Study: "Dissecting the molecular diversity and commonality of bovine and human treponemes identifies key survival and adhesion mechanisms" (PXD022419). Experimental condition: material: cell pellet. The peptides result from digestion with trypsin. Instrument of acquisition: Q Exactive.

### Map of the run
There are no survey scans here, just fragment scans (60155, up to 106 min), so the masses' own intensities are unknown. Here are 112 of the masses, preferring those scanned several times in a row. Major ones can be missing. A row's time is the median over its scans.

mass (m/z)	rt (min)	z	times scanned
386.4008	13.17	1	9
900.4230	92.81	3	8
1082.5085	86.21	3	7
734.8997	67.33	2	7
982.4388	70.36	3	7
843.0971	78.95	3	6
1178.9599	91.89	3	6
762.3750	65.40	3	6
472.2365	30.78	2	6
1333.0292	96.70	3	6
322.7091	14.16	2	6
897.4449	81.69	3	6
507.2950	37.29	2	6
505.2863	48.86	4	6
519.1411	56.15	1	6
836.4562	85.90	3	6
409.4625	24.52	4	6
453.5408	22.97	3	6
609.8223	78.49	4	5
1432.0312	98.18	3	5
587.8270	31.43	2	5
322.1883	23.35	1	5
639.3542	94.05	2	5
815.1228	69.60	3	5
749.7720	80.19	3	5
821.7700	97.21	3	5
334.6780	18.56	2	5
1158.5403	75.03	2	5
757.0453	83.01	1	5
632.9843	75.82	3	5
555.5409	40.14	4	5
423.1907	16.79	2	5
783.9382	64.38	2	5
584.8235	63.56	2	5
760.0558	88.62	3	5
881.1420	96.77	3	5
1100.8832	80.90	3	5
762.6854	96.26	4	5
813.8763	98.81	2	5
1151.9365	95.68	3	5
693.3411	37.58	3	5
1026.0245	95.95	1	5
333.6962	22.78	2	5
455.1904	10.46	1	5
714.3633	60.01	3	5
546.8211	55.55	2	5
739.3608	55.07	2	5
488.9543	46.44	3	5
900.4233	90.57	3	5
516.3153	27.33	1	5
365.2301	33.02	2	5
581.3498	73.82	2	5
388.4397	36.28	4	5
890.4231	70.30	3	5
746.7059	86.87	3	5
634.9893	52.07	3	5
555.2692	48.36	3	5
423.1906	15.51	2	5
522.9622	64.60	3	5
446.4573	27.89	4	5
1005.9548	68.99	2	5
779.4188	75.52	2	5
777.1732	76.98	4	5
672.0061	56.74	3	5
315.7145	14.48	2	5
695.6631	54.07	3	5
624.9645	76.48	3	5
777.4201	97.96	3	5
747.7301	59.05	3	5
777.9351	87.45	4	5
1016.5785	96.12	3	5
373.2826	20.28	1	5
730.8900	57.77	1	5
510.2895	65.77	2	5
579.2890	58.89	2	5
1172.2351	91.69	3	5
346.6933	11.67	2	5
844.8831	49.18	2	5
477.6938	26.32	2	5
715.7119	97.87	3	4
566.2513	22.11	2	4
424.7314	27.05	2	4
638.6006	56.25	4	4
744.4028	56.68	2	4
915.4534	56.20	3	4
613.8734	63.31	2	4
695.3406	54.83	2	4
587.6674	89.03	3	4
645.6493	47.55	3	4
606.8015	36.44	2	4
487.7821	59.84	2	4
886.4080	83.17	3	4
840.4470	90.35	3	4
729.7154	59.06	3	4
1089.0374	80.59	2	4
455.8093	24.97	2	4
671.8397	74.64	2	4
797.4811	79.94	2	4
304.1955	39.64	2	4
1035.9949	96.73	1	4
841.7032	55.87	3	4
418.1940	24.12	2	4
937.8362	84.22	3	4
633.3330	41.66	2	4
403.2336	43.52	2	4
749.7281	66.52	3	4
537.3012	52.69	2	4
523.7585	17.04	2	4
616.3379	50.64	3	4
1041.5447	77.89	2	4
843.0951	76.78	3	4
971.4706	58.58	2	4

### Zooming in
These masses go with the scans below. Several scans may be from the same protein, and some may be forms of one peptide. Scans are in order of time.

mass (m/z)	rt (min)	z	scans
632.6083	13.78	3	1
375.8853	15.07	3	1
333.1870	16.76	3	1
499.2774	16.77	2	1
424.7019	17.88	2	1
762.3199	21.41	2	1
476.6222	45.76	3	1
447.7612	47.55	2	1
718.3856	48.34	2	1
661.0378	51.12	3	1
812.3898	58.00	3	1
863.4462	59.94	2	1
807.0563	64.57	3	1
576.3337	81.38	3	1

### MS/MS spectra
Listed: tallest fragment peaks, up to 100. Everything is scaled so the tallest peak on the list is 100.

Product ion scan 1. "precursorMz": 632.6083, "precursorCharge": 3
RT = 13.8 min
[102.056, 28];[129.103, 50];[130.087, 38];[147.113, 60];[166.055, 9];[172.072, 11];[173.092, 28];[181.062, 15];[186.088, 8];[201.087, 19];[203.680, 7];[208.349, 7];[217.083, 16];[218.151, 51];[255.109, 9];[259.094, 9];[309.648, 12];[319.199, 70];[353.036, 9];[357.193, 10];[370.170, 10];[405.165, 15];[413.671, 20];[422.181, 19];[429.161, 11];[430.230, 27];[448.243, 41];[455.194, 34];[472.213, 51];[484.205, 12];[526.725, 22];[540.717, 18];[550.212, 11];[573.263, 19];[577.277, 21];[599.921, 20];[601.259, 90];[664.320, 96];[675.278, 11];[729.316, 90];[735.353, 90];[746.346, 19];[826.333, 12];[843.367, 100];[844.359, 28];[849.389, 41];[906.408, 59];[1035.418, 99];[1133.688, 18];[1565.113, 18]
Explained peaks: y_1 at 147.11, y_2 at 218.15, y_3 at 319.20, y_4 at 448.24, y_5 at 577.28, y_6 at 664.32, y_7 at 735.35, y_8 at 849.39, y_9 at 906.41, b_2 at 201.09, b_3 at 357.19, b_4 at 472.21, b_5 at 601.26, b_6 at 729.32, b_7 at 843.37, b_7²⁺ at 422.18, y_1-H2O at 129.10, y_1-NH3 at 130.09, y_4-H2O at 430.23, b_4-NH3 at 455.19, b_7-NH3 at 826.33, b_7-NH3²⁺ at 413.67, a_2 at 173.09, a_5 at 573.26, GN internal at 172.07, NA internal at 186.09, SE internal at 217.08, EE internal at 259.09, imm(E) at 102.06
Proposed peptide: AERDEQNM[+15.9949]GNASEETAK
Probability: 0.99
Protein: Penicillin-binding protein activator LpoB (FUT82_13795, A0AAE6M7N8, Treponema phagedenis)

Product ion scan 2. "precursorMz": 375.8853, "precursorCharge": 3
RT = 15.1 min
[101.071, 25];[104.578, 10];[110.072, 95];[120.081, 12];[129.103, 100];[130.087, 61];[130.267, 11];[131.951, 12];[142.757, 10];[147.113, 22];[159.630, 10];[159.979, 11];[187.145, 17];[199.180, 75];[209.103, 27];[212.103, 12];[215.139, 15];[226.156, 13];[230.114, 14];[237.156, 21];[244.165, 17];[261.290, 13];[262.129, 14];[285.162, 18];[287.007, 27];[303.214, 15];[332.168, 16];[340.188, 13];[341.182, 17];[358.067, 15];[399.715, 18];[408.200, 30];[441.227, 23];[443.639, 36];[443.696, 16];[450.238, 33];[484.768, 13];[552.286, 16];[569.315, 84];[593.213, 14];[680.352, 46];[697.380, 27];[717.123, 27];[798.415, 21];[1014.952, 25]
Explained peaks: y_1 at 147.11, y_2 at 303.21, y_4 at 569.32, y_4²⁺ at 285.16, y_5 at 697.38, y_6 at 798.42, y_6²⁺ at 399.72, y_7²⁺ at 450.24, y_1-H2O at 129.10, y_1-NH3 at 130.09, y_4-NH3 at 552.29, y_5-NH3 at 680.35, y_5-H2O²⁺ at 340.19, a_2 at 199.18, LT-CO internal at 187.15, TQ-H2O internal at 212.10, LT internal at 215.14, TQ internal at 230.11, imm(Q) at 101.07, imm(H) at 110.07
Proposed peptide: LLTTQHERK
Probability: 0.99
Protein: Oxaloacetate decarboxylase beta chain 1 (oadB, A0A0B7GYH1, Treponema phagedenis)

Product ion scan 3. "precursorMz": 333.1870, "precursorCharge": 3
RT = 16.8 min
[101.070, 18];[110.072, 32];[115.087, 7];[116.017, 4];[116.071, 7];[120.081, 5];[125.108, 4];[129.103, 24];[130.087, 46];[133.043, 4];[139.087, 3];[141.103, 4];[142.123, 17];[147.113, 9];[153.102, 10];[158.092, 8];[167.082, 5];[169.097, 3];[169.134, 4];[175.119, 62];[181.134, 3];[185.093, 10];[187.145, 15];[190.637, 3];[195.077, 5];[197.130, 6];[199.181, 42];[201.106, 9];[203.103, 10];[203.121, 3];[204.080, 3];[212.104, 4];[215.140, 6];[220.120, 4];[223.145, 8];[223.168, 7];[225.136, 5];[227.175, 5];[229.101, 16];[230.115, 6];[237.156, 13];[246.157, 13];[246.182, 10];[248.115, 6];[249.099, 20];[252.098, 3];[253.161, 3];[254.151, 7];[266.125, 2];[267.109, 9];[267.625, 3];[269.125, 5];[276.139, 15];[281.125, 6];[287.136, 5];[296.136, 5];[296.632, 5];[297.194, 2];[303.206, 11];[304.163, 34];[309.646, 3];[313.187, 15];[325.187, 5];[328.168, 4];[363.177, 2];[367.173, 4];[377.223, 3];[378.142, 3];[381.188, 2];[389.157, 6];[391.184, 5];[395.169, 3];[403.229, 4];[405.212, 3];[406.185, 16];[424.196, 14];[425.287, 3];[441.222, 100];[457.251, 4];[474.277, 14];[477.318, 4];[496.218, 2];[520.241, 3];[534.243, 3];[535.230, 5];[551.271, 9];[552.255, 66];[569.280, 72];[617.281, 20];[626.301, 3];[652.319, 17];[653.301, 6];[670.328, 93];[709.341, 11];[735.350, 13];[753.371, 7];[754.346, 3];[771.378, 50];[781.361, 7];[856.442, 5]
Relative to scan 2, the neutral mass is about 128.09 Da lighter. Shifted by that mass: scan 2's y_2 to 175.12 (y_1 here), y_4 to 441.22 (y_3 here), y_5 to 569.28 (y_4 here), y_6 to 670.33 (y_5 here).
Explained peaks: y_1 at 175.12, y_2 at 304.16, y_3 at 441.22, y_4 at 569.28, y_5 at 670.33, y_6 at 771.38, b_2 at 227.18, y_1-NH3 at 158.09, y_2-NH3 at 287.14, y_3-NH3 at 424.20, y_4-H2O at 551.27, y_4-NH3 at 552.26, y_4-H2O²⁺ at 276.14, y_5-H2O at 652.32, y_5-NH3 at 653.30, y_6-H2O at 753.37, y_6-NH3 at 754.35, a_2 at 199.18, TT-H2O internal at 185.09, LT-CO internal at 187.15, LT-H2O internal at 197.13, TT internal at 203.10, TQ-H2O internal at 212.10, LT internal at 215.14, TQ internal at 230.12, HE-H2O internal at 249.10, QH internal at 266.13, HE internal at 267.11, TQH internal at 367.17, QHE internal at 395.17, TQHE internal at 496.22, imm(Q) at 101.07, imm(H) at 110.07
Proposed peptide: LLTTQHER
Probability: 0.99
Protein: Oxaloacetate decarboxylase beta chain 1 (oadB, A0A0B7GYH1, Treponema phagedenis)

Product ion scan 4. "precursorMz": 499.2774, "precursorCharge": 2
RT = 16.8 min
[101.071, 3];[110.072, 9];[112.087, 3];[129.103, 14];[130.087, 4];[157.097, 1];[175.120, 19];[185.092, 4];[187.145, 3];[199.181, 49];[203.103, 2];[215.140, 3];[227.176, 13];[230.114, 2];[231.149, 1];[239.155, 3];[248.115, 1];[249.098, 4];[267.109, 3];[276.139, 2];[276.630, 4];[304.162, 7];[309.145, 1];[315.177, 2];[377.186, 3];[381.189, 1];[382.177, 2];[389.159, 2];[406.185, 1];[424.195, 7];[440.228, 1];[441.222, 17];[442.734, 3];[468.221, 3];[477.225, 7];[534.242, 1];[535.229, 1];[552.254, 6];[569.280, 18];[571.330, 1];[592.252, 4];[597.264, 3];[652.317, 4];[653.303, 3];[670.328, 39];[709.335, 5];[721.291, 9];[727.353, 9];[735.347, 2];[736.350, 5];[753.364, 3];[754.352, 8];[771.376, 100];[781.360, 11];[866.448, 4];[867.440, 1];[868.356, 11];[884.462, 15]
The same neutral mass as scan 3, at another charge and at about the same time. Recurring here: that scan's b_2, y_1, y_2, y_3, y_4, y_5 and y_6.
Explained peaks: y_1 at 175.12, y_2 at 304.16, y_3 at 441.22, y_4 at 569.28, y_5 at 670.33, y_6 at 771.38, y_7 at 884.46, y_7²⁺ at 442.73, b_2 at 227.18, y_3-NH3 at 424.20, y_4-NH3 at 552.25, y_4-H2O²⁺ at 276.14, y_4-NH3²⁺ at 276.63, y_5-H2O at 652.32, y_5-NH3 at 653.30, y_6-H2O at 753.36, y_6-NH3 at 754.35, y_6-H2O²⁺ at 377.19, y_7-H2O at 866.45, y_7-NH3 at 867.44, a_2 at 199.18, TT-H2O internal at 185.09, LT-CO internal at 187.15, TT internal at 203.10, LT internal at 215.14, TQ internal at 230.11, HE-H2O internal at 249.10, HE internal at 267.11, TTQH internal at 468.22, imm(Q) at 101.07, imm(H) at 110.07, imm(R-NH3) at 112.09
Proposed peptide: LLTTQHER
Probability: 0.99
Protein: Oxaloacetate decarboxylase beta chain 1 (oadB, A0A0B7GYH1, Treponema phagedenis)
Further peaks fit a co-eluting peptide: KFEDAC[+57.0215]AR (2+), giving y_3 at 406.19, y_4 at 477.23, y_5 at 592.25, y_6 at 721.29

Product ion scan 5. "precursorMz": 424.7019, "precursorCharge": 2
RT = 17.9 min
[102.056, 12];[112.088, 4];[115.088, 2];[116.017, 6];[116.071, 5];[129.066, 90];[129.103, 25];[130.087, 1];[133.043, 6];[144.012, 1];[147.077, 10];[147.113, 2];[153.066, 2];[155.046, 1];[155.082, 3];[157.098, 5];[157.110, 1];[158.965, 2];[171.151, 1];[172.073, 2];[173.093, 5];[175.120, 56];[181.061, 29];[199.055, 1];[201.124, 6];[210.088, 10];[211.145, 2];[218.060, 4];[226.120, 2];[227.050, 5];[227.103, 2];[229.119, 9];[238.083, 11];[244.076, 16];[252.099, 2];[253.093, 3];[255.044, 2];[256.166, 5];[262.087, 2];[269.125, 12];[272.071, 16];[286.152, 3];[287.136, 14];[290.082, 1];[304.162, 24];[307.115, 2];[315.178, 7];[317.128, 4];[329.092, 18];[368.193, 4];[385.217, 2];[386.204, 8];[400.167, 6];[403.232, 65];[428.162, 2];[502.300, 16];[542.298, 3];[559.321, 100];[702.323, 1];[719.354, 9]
Explained peaks: y_1 at 175.12, y_2 at 304.16, y_3 at 403.23, y_4 at 502.30, y_5 at 559.32, y_6 at 719.35, b_2 at 290.08, y_1-H2O at 157.11, y_2-H2O at 286.15, y_2-NH3 at 287.14, y_3-H2O at 385.22, y_3-NH3 at 386.20, y_5-NH3 at 542.30, y_6-NH3 at 702.32, b_2-H2O at 272.07, b_3-H2O at 329.09, b_4-H2O at 428.16, a_1 at 102.06, a_2 at 262.09, GV-CO internal at 129.10, GV internal at 157.10, VE-CO internal at 201.12, C[+57.0215]G internal at 218.06, VE internal at 229.12, GVV internal at 256.17, C[+57.0215]GV internal at 317.13, imm(R-NH3) at 112.09, imm(C(cam)) at 133.04
Proposed peptide: EC[+57.0215]GVVER
Probability: 0.99
Protein: Oxaloacetate decarboxylase beta chain 1 (oadB, A0A0B7GYH1, Treponema phagedenis)

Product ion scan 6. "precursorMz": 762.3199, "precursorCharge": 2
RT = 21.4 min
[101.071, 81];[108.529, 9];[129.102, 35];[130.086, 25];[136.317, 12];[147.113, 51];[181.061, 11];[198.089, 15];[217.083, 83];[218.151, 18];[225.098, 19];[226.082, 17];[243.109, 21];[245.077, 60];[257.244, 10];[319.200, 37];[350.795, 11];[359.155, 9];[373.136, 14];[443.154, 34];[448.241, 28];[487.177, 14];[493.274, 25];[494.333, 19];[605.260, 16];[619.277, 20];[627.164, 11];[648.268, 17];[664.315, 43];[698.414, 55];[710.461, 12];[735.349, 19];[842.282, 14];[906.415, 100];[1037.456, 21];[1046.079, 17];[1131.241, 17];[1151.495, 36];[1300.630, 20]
Relative to scan 1, this peptide measures about 372.18 Da lighter. Recurring here: scan 1's y_1, y_2, y_3, y_4, y_6, y_7 and y_9.
Explained peaks: y_1 at 147.11, y_2 at 218.15, y_3 at 319.20, y_4 at 448.24, y_6 at 664.32, y_7 at 735.35, y_9 at 906.42, y_10 at 1037.46, y_11 at 1151.50, b_2 at 245.08, b_3 at 373.14, b_4 at 487.18, y_1-H2O at 129.10, y_1-NH3 at 130.09, a_2 at 217.08, QN internal at 243.11, imm(Q) at 101.07
Proposed peptide: DEQNMGNASEETAK
Probability: 0.99
Protein: Penicillin-binding protein activator LpoB (FUT82_13795, A0AAE6M7N8, Treponema phagedenis)

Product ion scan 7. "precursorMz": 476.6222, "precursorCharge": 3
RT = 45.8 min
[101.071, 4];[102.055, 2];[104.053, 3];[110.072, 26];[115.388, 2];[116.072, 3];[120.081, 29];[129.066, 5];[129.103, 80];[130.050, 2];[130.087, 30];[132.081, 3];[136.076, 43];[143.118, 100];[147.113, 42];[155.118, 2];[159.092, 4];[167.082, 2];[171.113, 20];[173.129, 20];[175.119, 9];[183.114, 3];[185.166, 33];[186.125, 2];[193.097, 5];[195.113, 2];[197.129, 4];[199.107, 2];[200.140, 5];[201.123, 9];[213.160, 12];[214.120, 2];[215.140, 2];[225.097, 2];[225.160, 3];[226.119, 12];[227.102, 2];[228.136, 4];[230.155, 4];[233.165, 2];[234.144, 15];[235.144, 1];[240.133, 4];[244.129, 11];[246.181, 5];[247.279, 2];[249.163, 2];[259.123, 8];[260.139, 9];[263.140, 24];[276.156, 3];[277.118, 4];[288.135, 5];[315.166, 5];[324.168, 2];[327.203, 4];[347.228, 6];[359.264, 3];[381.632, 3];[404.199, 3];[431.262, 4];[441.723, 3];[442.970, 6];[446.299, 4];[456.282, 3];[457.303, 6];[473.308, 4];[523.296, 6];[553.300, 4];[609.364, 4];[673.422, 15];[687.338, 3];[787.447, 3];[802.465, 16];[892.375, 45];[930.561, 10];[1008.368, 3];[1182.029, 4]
Explained peaks: y_1 at 147.11, y_2 at 246.18, y_3 at 359.26, y_4 at 473.31, y_6 at 673.42, y_7 at 802.47, y_8 at 930.56, y_9²⁺ at 523.30, b_2 at 171.11, y_1-H2O at 129.10, y_1-NH3 at 130.09, y_4-NH3 at 456.28, b_6-NH3 at 609.36, a_2 at 143.12, TVN internal at 315.17, VNL internal at 327.20, imm(E) at 102.06
Proposed peptide: GLVLDKETVNLVK
Probability: 0.99
Protein: Uncharacterized protein (FUT82_04350, A0A0B7GTC2, Treponema phagedenis)

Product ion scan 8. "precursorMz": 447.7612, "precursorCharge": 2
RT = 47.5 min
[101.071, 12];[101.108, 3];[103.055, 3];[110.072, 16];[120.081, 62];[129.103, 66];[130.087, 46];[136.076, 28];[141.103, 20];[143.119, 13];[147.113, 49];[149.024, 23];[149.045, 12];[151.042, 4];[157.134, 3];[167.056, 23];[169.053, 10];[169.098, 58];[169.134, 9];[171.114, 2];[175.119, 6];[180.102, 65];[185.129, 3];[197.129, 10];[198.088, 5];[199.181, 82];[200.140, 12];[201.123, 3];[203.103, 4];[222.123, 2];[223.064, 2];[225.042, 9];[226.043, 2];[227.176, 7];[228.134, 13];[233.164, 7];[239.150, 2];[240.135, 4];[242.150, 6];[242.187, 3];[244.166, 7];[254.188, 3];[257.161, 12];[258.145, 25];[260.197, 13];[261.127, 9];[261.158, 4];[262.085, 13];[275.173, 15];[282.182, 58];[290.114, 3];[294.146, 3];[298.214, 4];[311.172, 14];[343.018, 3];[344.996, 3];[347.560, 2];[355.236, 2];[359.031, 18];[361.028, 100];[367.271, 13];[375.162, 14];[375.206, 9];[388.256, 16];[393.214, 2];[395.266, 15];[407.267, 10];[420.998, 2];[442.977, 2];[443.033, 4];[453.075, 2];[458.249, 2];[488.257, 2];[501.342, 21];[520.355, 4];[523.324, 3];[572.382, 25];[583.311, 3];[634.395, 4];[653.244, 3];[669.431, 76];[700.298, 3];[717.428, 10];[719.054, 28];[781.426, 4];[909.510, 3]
Explained peaks: y_1 at 147.11, y_2 at 260.20, y_3 at 407.27, y_4 at 520.36, y_5 at 634.40, y_6 at 781.43, b_2 at 261.13, b_4 at 488.26, y_1-H2O at 129.10, y_1-NH3 at 130.09, y_2-H2O at 242.19, y_6-CH4SO at 717.43, b_2-CH4SO at 197.13, b_3-CH4SO at 311.17, imm(K) at 101.11, imm(F) at 120.08
Proposed peptide: LM[+15.9949]NLFLK
Probability: 0.75
Alternative assignments: IM[+15.9949]NLFLK (0.25)
Protein: Oxaloacetate decarboxylase beta chain 1 (oadB, A0A0B7GYH1, Treponema phagedenis)
Further peaks fit a co-eluting peptide: LIPALLQK (2+), giving b_2 at 227.18, y_2 at 275.17, y_3 at 388.26, b_4 at 395.27, y_4 at 501.34, y_5 at 572.38, y_6 at 669.43

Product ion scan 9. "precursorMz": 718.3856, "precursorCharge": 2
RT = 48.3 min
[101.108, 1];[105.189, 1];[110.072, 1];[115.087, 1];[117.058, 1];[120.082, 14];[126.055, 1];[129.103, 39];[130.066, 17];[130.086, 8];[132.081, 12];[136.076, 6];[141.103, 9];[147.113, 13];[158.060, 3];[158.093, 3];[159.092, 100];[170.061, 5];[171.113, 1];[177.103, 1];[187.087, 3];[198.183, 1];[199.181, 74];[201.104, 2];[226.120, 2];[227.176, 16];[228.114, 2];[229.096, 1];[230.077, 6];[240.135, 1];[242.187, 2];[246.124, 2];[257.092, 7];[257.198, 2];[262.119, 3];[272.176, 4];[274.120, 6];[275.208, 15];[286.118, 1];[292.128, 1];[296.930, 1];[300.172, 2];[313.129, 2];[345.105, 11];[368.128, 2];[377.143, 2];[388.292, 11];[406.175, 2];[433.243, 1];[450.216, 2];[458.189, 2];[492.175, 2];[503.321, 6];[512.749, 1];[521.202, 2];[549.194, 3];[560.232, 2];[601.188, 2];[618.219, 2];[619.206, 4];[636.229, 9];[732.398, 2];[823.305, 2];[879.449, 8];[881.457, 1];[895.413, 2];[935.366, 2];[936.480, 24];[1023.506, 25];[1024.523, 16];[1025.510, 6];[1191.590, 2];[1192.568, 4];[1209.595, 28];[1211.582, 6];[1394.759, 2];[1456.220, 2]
Explained peaks: y_1 at 147.11, y_2 at 275.21, y_3 at 388.29, y_4 at 503.32, y_8 at 936.48, y_9 at 1023.51, y_10 at 1209.60, b_2 at 227.18, y_1-H2O at 129.10, y_1-NH3 at 130.09, y_2-H2O at 257.20, y_10-H2O at 1191.59, y_10-NH3 at 1192.57, a_2 at 199.18, ND internal at 230.08, IK internal at 242.19, WS-CO internal at 246.12, FN internal at 262.12, IW-CO internal at 272.18, WS internal at 274.12, SGF internal at 292.13, IW internal at 300.17, NDD internal at 345.11, SGFN internal at 406.18, NDDI internal at 458.19, FNDD internal at 492.18, imm(K) at 101.11, imm(F) at 120.08, imm(W) at 159.09
Proposed peptide: IIWSGFNDDIKK
Probability: 0.99
Protein: Penicillin-binding protein activator LpoB (FUT82_13795, A0AAE6M7N8, Treponema phagedenis)

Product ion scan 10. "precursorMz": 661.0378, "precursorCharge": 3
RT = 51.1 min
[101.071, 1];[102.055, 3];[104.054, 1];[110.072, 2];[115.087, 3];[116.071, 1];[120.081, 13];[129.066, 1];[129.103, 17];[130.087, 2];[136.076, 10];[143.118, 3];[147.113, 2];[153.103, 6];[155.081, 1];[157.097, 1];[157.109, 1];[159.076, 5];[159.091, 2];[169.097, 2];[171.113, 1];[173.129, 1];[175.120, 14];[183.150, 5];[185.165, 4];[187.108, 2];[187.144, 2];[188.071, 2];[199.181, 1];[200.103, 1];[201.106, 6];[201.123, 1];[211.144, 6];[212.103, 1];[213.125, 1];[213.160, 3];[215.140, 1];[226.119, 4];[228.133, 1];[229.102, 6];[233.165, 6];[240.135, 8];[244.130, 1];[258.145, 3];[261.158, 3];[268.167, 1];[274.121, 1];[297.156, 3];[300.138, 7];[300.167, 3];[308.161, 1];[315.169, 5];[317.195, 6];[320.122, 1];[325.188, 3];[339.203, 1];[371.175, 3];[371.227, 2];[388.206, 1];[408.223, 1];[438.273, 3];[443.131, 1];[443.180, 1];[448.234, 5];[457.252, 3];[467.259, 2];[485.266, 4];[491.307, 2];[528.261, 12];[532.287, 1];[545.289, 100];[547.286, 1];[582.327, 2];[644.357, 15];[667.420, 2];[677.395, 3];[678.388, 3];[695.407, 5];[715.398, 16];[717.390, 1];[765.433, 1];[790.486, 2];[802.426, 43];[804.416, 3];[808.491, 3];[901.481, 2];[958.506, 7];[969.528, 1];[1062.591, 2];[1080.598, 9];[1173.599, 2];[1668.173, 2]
Explained peaks: y_1 at 175.12, y_3 at 317.20, y_4 at 448.23, y_5 at 545.29, y_6 at 644.36, y_7 at 715.40, y_8 at 802.43, y_9 at 901.48, y_10 at 958.51, y_13 at 1173.60, b_2 at 258.15, b_3 at 371.23, b_4 at 485.27, b_5 at 582.33, b_6 at 695.41, b_7 at 808.49, b_11 at 1080.60, y_1-H2O at 157.11, y_3-NH3 at 300.17, y_5-NH3 at 528.26, b_2-H2O at 240.14, b_4-H2O at 467.26, b_6-H2O at 677.40, b_6-NH3 at 678.39, b_6-H2O²⁺ at 339.20, b_7-H2O at 790.49, b_11-H2O at 1062.59, b_11-NH3²⁺ at 532.29, a_1 at 102.06, AG-CO internal at 101.07, AG internal at 129.07, GV-CO internal at 129.10, IG-CO internal at 143.12, GV internal at 157.10, SA internal at 159.08, VS-H2O internal at 169.10, IG internal at 171.11, PL-CO internal at 183.15, VS internal at 187.11, PM-CO internal at 201.11, PL internal at 211.14, NP internal at 212.10, GVS-H2O internal at 226.12, IN internal at 228.13, PM internal at 229.10, GVS internal at 244.13, AVP internal at 268.17, MAA internal at 274.12, PMA internal at 300.14, SAGV internal at 315.17, INP internal at 325.19, PMAA internal at 371.18, INPL internal at 438.27, imm(M) at 104.05
Proposed peptide: EKINPLIGSAGVSAVPMAAR
Probability: 0.99
Protein: Oxaloacetate decarboxylase beta chain 1 (oadB, A0A0B7GYH1, Treponema phagedenis)

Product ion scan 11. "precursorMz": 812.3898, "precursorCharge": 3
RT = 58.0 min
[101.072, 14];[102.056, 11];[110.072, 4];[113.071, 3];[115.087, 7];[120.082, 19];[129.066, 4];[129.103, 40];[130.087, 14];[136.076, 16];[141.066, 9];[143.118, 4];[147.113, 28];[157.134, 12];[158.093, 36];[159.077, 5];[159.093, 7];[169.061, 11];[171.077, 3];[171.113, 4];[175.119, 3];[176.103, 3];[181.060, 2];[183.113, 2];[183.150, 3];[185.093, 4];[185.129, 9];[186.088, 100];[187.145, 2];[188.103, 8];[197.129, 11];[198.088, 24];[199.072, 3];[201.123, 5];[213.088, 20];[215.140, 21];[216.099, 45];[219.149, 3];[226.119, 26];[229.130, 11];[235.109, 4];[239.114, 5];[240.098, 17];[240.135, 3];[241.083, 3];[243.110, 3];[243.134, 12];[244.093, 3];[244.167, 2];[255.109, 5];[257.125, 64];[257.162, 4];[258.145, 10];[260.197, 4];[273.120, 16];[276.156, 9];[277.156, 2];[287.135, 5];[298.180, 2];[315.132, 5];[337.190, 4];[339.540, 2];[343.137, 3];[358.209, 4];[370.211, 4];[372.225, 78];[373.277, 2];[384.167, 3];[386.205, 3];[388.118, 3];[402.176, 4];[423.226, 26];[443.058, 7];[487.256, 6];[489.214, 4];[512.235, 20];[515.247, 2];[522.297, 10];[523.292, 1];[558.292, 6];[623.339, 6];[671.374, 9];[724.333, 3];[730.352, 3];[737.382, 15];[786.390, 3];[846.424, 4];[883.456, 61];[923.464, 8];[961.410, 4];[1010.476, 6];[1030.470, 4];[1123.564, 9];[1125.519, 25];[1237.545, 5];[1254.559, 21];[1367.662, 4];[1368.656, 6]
Explained peaks: y_1 at 147.11, y_3 at 372.23, y_4 at 487.26, y_5 at 558.29, y_6 at 671.37, y_8 at 883.46, b_2 at 216.10, b_3 at 273.12, b_4 at 386.21, y_1-H2O at 129.10, y_1-NH3 at 130.09, y_2-H2O at 257.16, y_2-NH3 at 258.15, b_2-H2O at 198.09, b_2-NH3 at 199.07, b_3-H2O at 255.11, b_7-H2O at 730.35, a_2 at 188.10, a_4 at 358.21, TGQ internal at 287.14, GQE internal at 315.13, PDIAD internal at 512.24, imm(Q) at 101.07, imm(E) at 102.06, imm(F) at 120.08
Proposed peptide: NTGIQSFITGQEEM[+15.9949]PDIADPQK
Probability: 0.99
Protein: Oxaloacetate decarboxylase beta chain 1 (oadB, A0A0B7GYH1, Treponema phagedenis)
Further peaks fit a co-eluting peptide: NAALENSWNTVFEK (2+), giving b_2 at 186.09, b_3 at 257.13, y_2 at 276.16, b_4 at 370.21, y_3 at 423.23, y_4 at 522.30, y_5 at 623.34, y_6 at 737.38, y_7 at 923.46

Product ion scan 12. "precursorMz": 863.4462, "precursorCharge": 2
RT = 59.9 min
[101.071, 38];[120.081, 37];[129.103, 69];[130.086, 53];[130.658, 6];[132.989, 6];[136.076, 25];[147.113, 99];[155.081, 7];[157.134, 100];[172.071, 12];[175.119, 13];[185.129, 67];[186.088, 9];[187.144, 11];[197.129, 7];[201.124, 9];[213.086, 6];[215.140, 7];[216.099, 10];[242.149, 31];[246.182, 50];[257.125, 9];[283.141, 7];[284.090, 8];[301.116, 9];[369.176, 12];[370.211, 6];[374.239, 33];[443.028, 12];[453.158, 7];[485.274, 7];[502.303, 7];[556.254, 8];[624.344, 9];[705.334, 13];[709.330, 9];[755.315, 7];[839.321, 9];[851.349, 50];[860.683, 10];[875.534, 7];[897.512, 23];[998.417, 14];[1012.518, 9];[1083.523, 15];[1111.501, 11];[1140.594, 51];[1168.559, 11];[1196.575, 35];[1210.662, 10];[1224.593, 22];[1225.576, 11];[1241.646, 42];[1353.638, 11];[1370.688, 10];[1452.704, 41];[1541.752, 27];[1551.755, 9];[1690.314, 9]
Explained peaks: y_1 at 147.11, y_2 at 246.18, y_4 at 374.24, y_5 at 502.30, y_8 at 875.53, y_11 at 1140.59, y_12 at 1241.65, y_13 at 1370.69, y_15 at 1541.75, b_2 at 185.13, b_3 at 242.15, b_9 at 851.35, b_10 at 998.42, b_11 at 1111.50, b_12 at 1224.59, y_1-H2O at 129.10, y_1-NH3 at 130.09, y_5-NH3 at 485.27, a_2 at 157.13, GN internal at 172.07, QG internal at 186.09, QGA internal at 257.13, GNE internal at 301.12, LQGA internal at 370.21, imm(Q) at 101.07, imm(F) at 120.08
Proposed peptide: ALGNETGADFLLQGAVK + a sodium ion in place of a proton (+21.982 Da) (site open)
Probability: 0.90
Protein: Penicillin-binding protein activator LpoB (FUT82_13795, A0AAE6M7N8, Treponema phagedenis)

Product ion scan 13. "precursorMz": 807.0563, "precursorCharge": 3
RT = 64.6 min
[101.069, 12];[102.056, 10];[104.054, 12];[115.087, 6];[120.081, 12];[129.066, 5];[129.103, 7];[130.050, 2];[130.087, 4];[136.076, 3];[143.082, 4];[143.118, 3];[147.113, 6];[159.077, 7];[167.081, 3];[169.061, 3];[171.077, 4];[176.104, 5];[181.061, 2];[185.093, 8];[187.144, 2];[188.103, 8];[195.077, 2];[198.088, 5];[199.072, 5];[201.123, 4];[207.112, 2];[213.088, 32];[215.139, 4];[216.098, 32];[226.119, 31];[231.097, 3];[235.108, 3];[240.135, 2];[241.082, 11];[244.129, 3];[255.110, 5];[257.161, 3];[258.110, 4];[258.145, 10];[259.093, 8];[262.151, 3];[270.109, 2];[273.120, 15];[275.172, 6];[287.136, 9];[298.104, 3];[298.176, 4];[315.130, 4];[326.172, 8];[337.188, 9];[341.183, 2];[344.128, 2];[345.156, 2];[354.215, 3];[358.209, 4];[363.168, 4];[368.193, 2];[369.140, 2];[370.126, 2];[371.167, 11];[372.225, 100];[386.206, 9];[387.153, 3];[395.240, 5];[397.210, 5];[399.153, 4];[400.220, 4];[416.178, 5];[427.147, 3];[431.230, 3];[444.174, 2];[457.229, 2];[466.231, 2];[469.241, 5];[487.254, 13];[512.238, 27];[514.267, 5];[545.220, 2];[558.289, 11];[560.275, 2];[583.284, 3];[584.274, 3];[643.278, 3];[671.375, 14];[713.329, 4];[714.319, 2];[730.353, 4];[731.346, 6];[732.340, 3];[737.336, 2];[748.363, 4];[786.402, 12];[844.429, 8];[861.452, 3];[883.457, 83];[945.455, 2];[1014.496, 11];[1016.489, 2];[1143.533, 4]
Relative to scan 11, the neutral mass is about 16.00 Da lighter. Recurring here: that scan's b_3, b_4, y_1, y_3, y_4, y_5, y_6 and y_8.
Explained peaks: y_1 at 147.11, y_2 at 275.17, y_3 at 372.23, y_4 at 487.25, y_4²⁺ at 244.13, y_5 at 558.29, y_6 at 671.38, y_7 at 786.40, y_8 at 883.46, y_9 at 1014.50, y_10 at 1143.53, b_2 at 216.10, b_3 at 273.12, b_4 at 386.21, b_5 at 514.27, b_7 at 748.36, b_8 at 861.45, y_1-H2O at 129.10, y_1-NH3 at 130.09, y_2-H2O at 257.16, y_2-NH3 at 258.15, y_3-H2O at 354.22, y_4-H2O at 469.24, b_2-H2O at 198.09, b_2-NH3 at 199.07, b_3-H2O at 255.11, b_4-H2O at 368.19, b_6-H2O at 583.28, b_6-NH3 at 584.27, b_7-H2O at 730.35, b_7-NH3 at 731.35, b_8-NH3 at 844.43, a_2 at 188.10, a_4 at 358.21, TG internal at 159.08, PD-CO internal at 185.09, IT-CO internal at 187.14, SF-CO internal at 207.11, PD internal at 213.09, IT internal at 215.14, PQ internal at 226.12, EE-CO internal at 231.10, SF internal at 235.11, EE-H2O internal at 241.08, QE internal at 258.11, EE internal at 259.09, TGQ internal at 287.14, GQE internal at 315.13, PDI internal at 326.17, MPD internal at 344.13, QSF-H2O internal at 345.16, QSF internal at 363.17, QEE-H2O internal at 369.14, QEE internal at 387.15, PDIA internal at 397.21, TGIQ internal at 400.22, TGQE internal at 416.18, GQEE internal at 444.17, PDIAD internal at 512.24, imm(E) at 102.06, imm(M) at 104.05, imm(F) at 120.08
Proposed peptide: NTGIQSFITGQEEMPDIADPQK
Probability: 0.99
Protein: Oxaloacetate decarboxylase beta chain 1 (oadB, A0A0B7GYH1, Treponema phagedenis)

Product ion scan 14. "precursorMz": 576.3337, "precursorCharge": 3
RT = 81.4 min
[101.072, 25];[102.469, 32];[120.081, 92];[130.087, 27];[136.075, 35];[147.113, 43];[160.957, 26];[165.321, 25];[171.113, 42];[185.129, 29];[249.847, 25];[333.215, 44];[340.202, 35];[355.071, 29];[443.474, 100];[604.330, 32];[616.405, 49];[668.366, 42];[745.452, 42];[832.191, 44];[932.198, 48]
Explained peaks: no ion series assigned
Proposed peptide: no reliable match

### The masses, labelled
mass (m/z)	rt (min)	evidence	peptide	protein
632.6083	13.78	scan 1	AERDEQNM[+15.9949]GNASEETAK	Penicillin-binding protein activator LpoB (A0AAE6M7N8)
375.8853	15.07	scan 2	LLTTQHERK	oadB
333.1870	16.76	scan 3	LLTTQHER	oadB
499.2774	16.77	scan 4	LLTTQHER	oadB
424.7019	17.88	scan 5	EC[+57.0215]GVVER	oadB
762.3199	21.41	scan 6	DEQNMGNASEETAK	Penicillin-binding protein activator LpoB (A0AAE6M7N8)
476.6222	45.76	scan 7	GLVLDKETVNLVK	Uncharacterized protein (A0A0B7GTC2)
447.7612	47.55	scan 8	LM[+15.9949]NLFLK (I or L uncertain)	oadB
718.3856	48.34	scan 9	IIWSGFNDDIKK	Penicillin-binding protein activator LpoB (A0AAE6M7N8)
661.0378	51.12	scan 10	EKINPLIGSAGVSAVPMAAR	oadB
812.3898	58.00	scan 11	NTGIQSFITGQEEM[+15.9949]PDIADPQK	oadB
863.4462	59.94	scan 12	ALGNETGADFLLQGAVK, carrying a sodium ion in place of a proton (+21.982 Da) at an undetermined site	Penicillin-binding protein activator LpoB (A0AAE6M7N8)
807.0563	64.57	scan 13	NTGIQSFITGQEEMPDIADPQK	oadB
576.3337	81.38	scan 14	unknown	-

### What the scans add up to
- Scans 1, 6, 9 and 12: 4 peptides of Penicillin-binding protein activator LpoB (FUT82_13795, A0AAE6M7N8, Treponema phagedenis). These scans cover residues 121-154 and 182-193 of its 202 residues.
- Scans 2, 3, 4, 5, 8, 10, 11 and 13: 6 peptides of Oxaloacetate decarboxylase beta chain 1 (oadB, A0A0B7GYH1, Treponema phagedenis). These scans cover residues 73-94, 271-279, 326-332 and 391-417 of its 460 residues.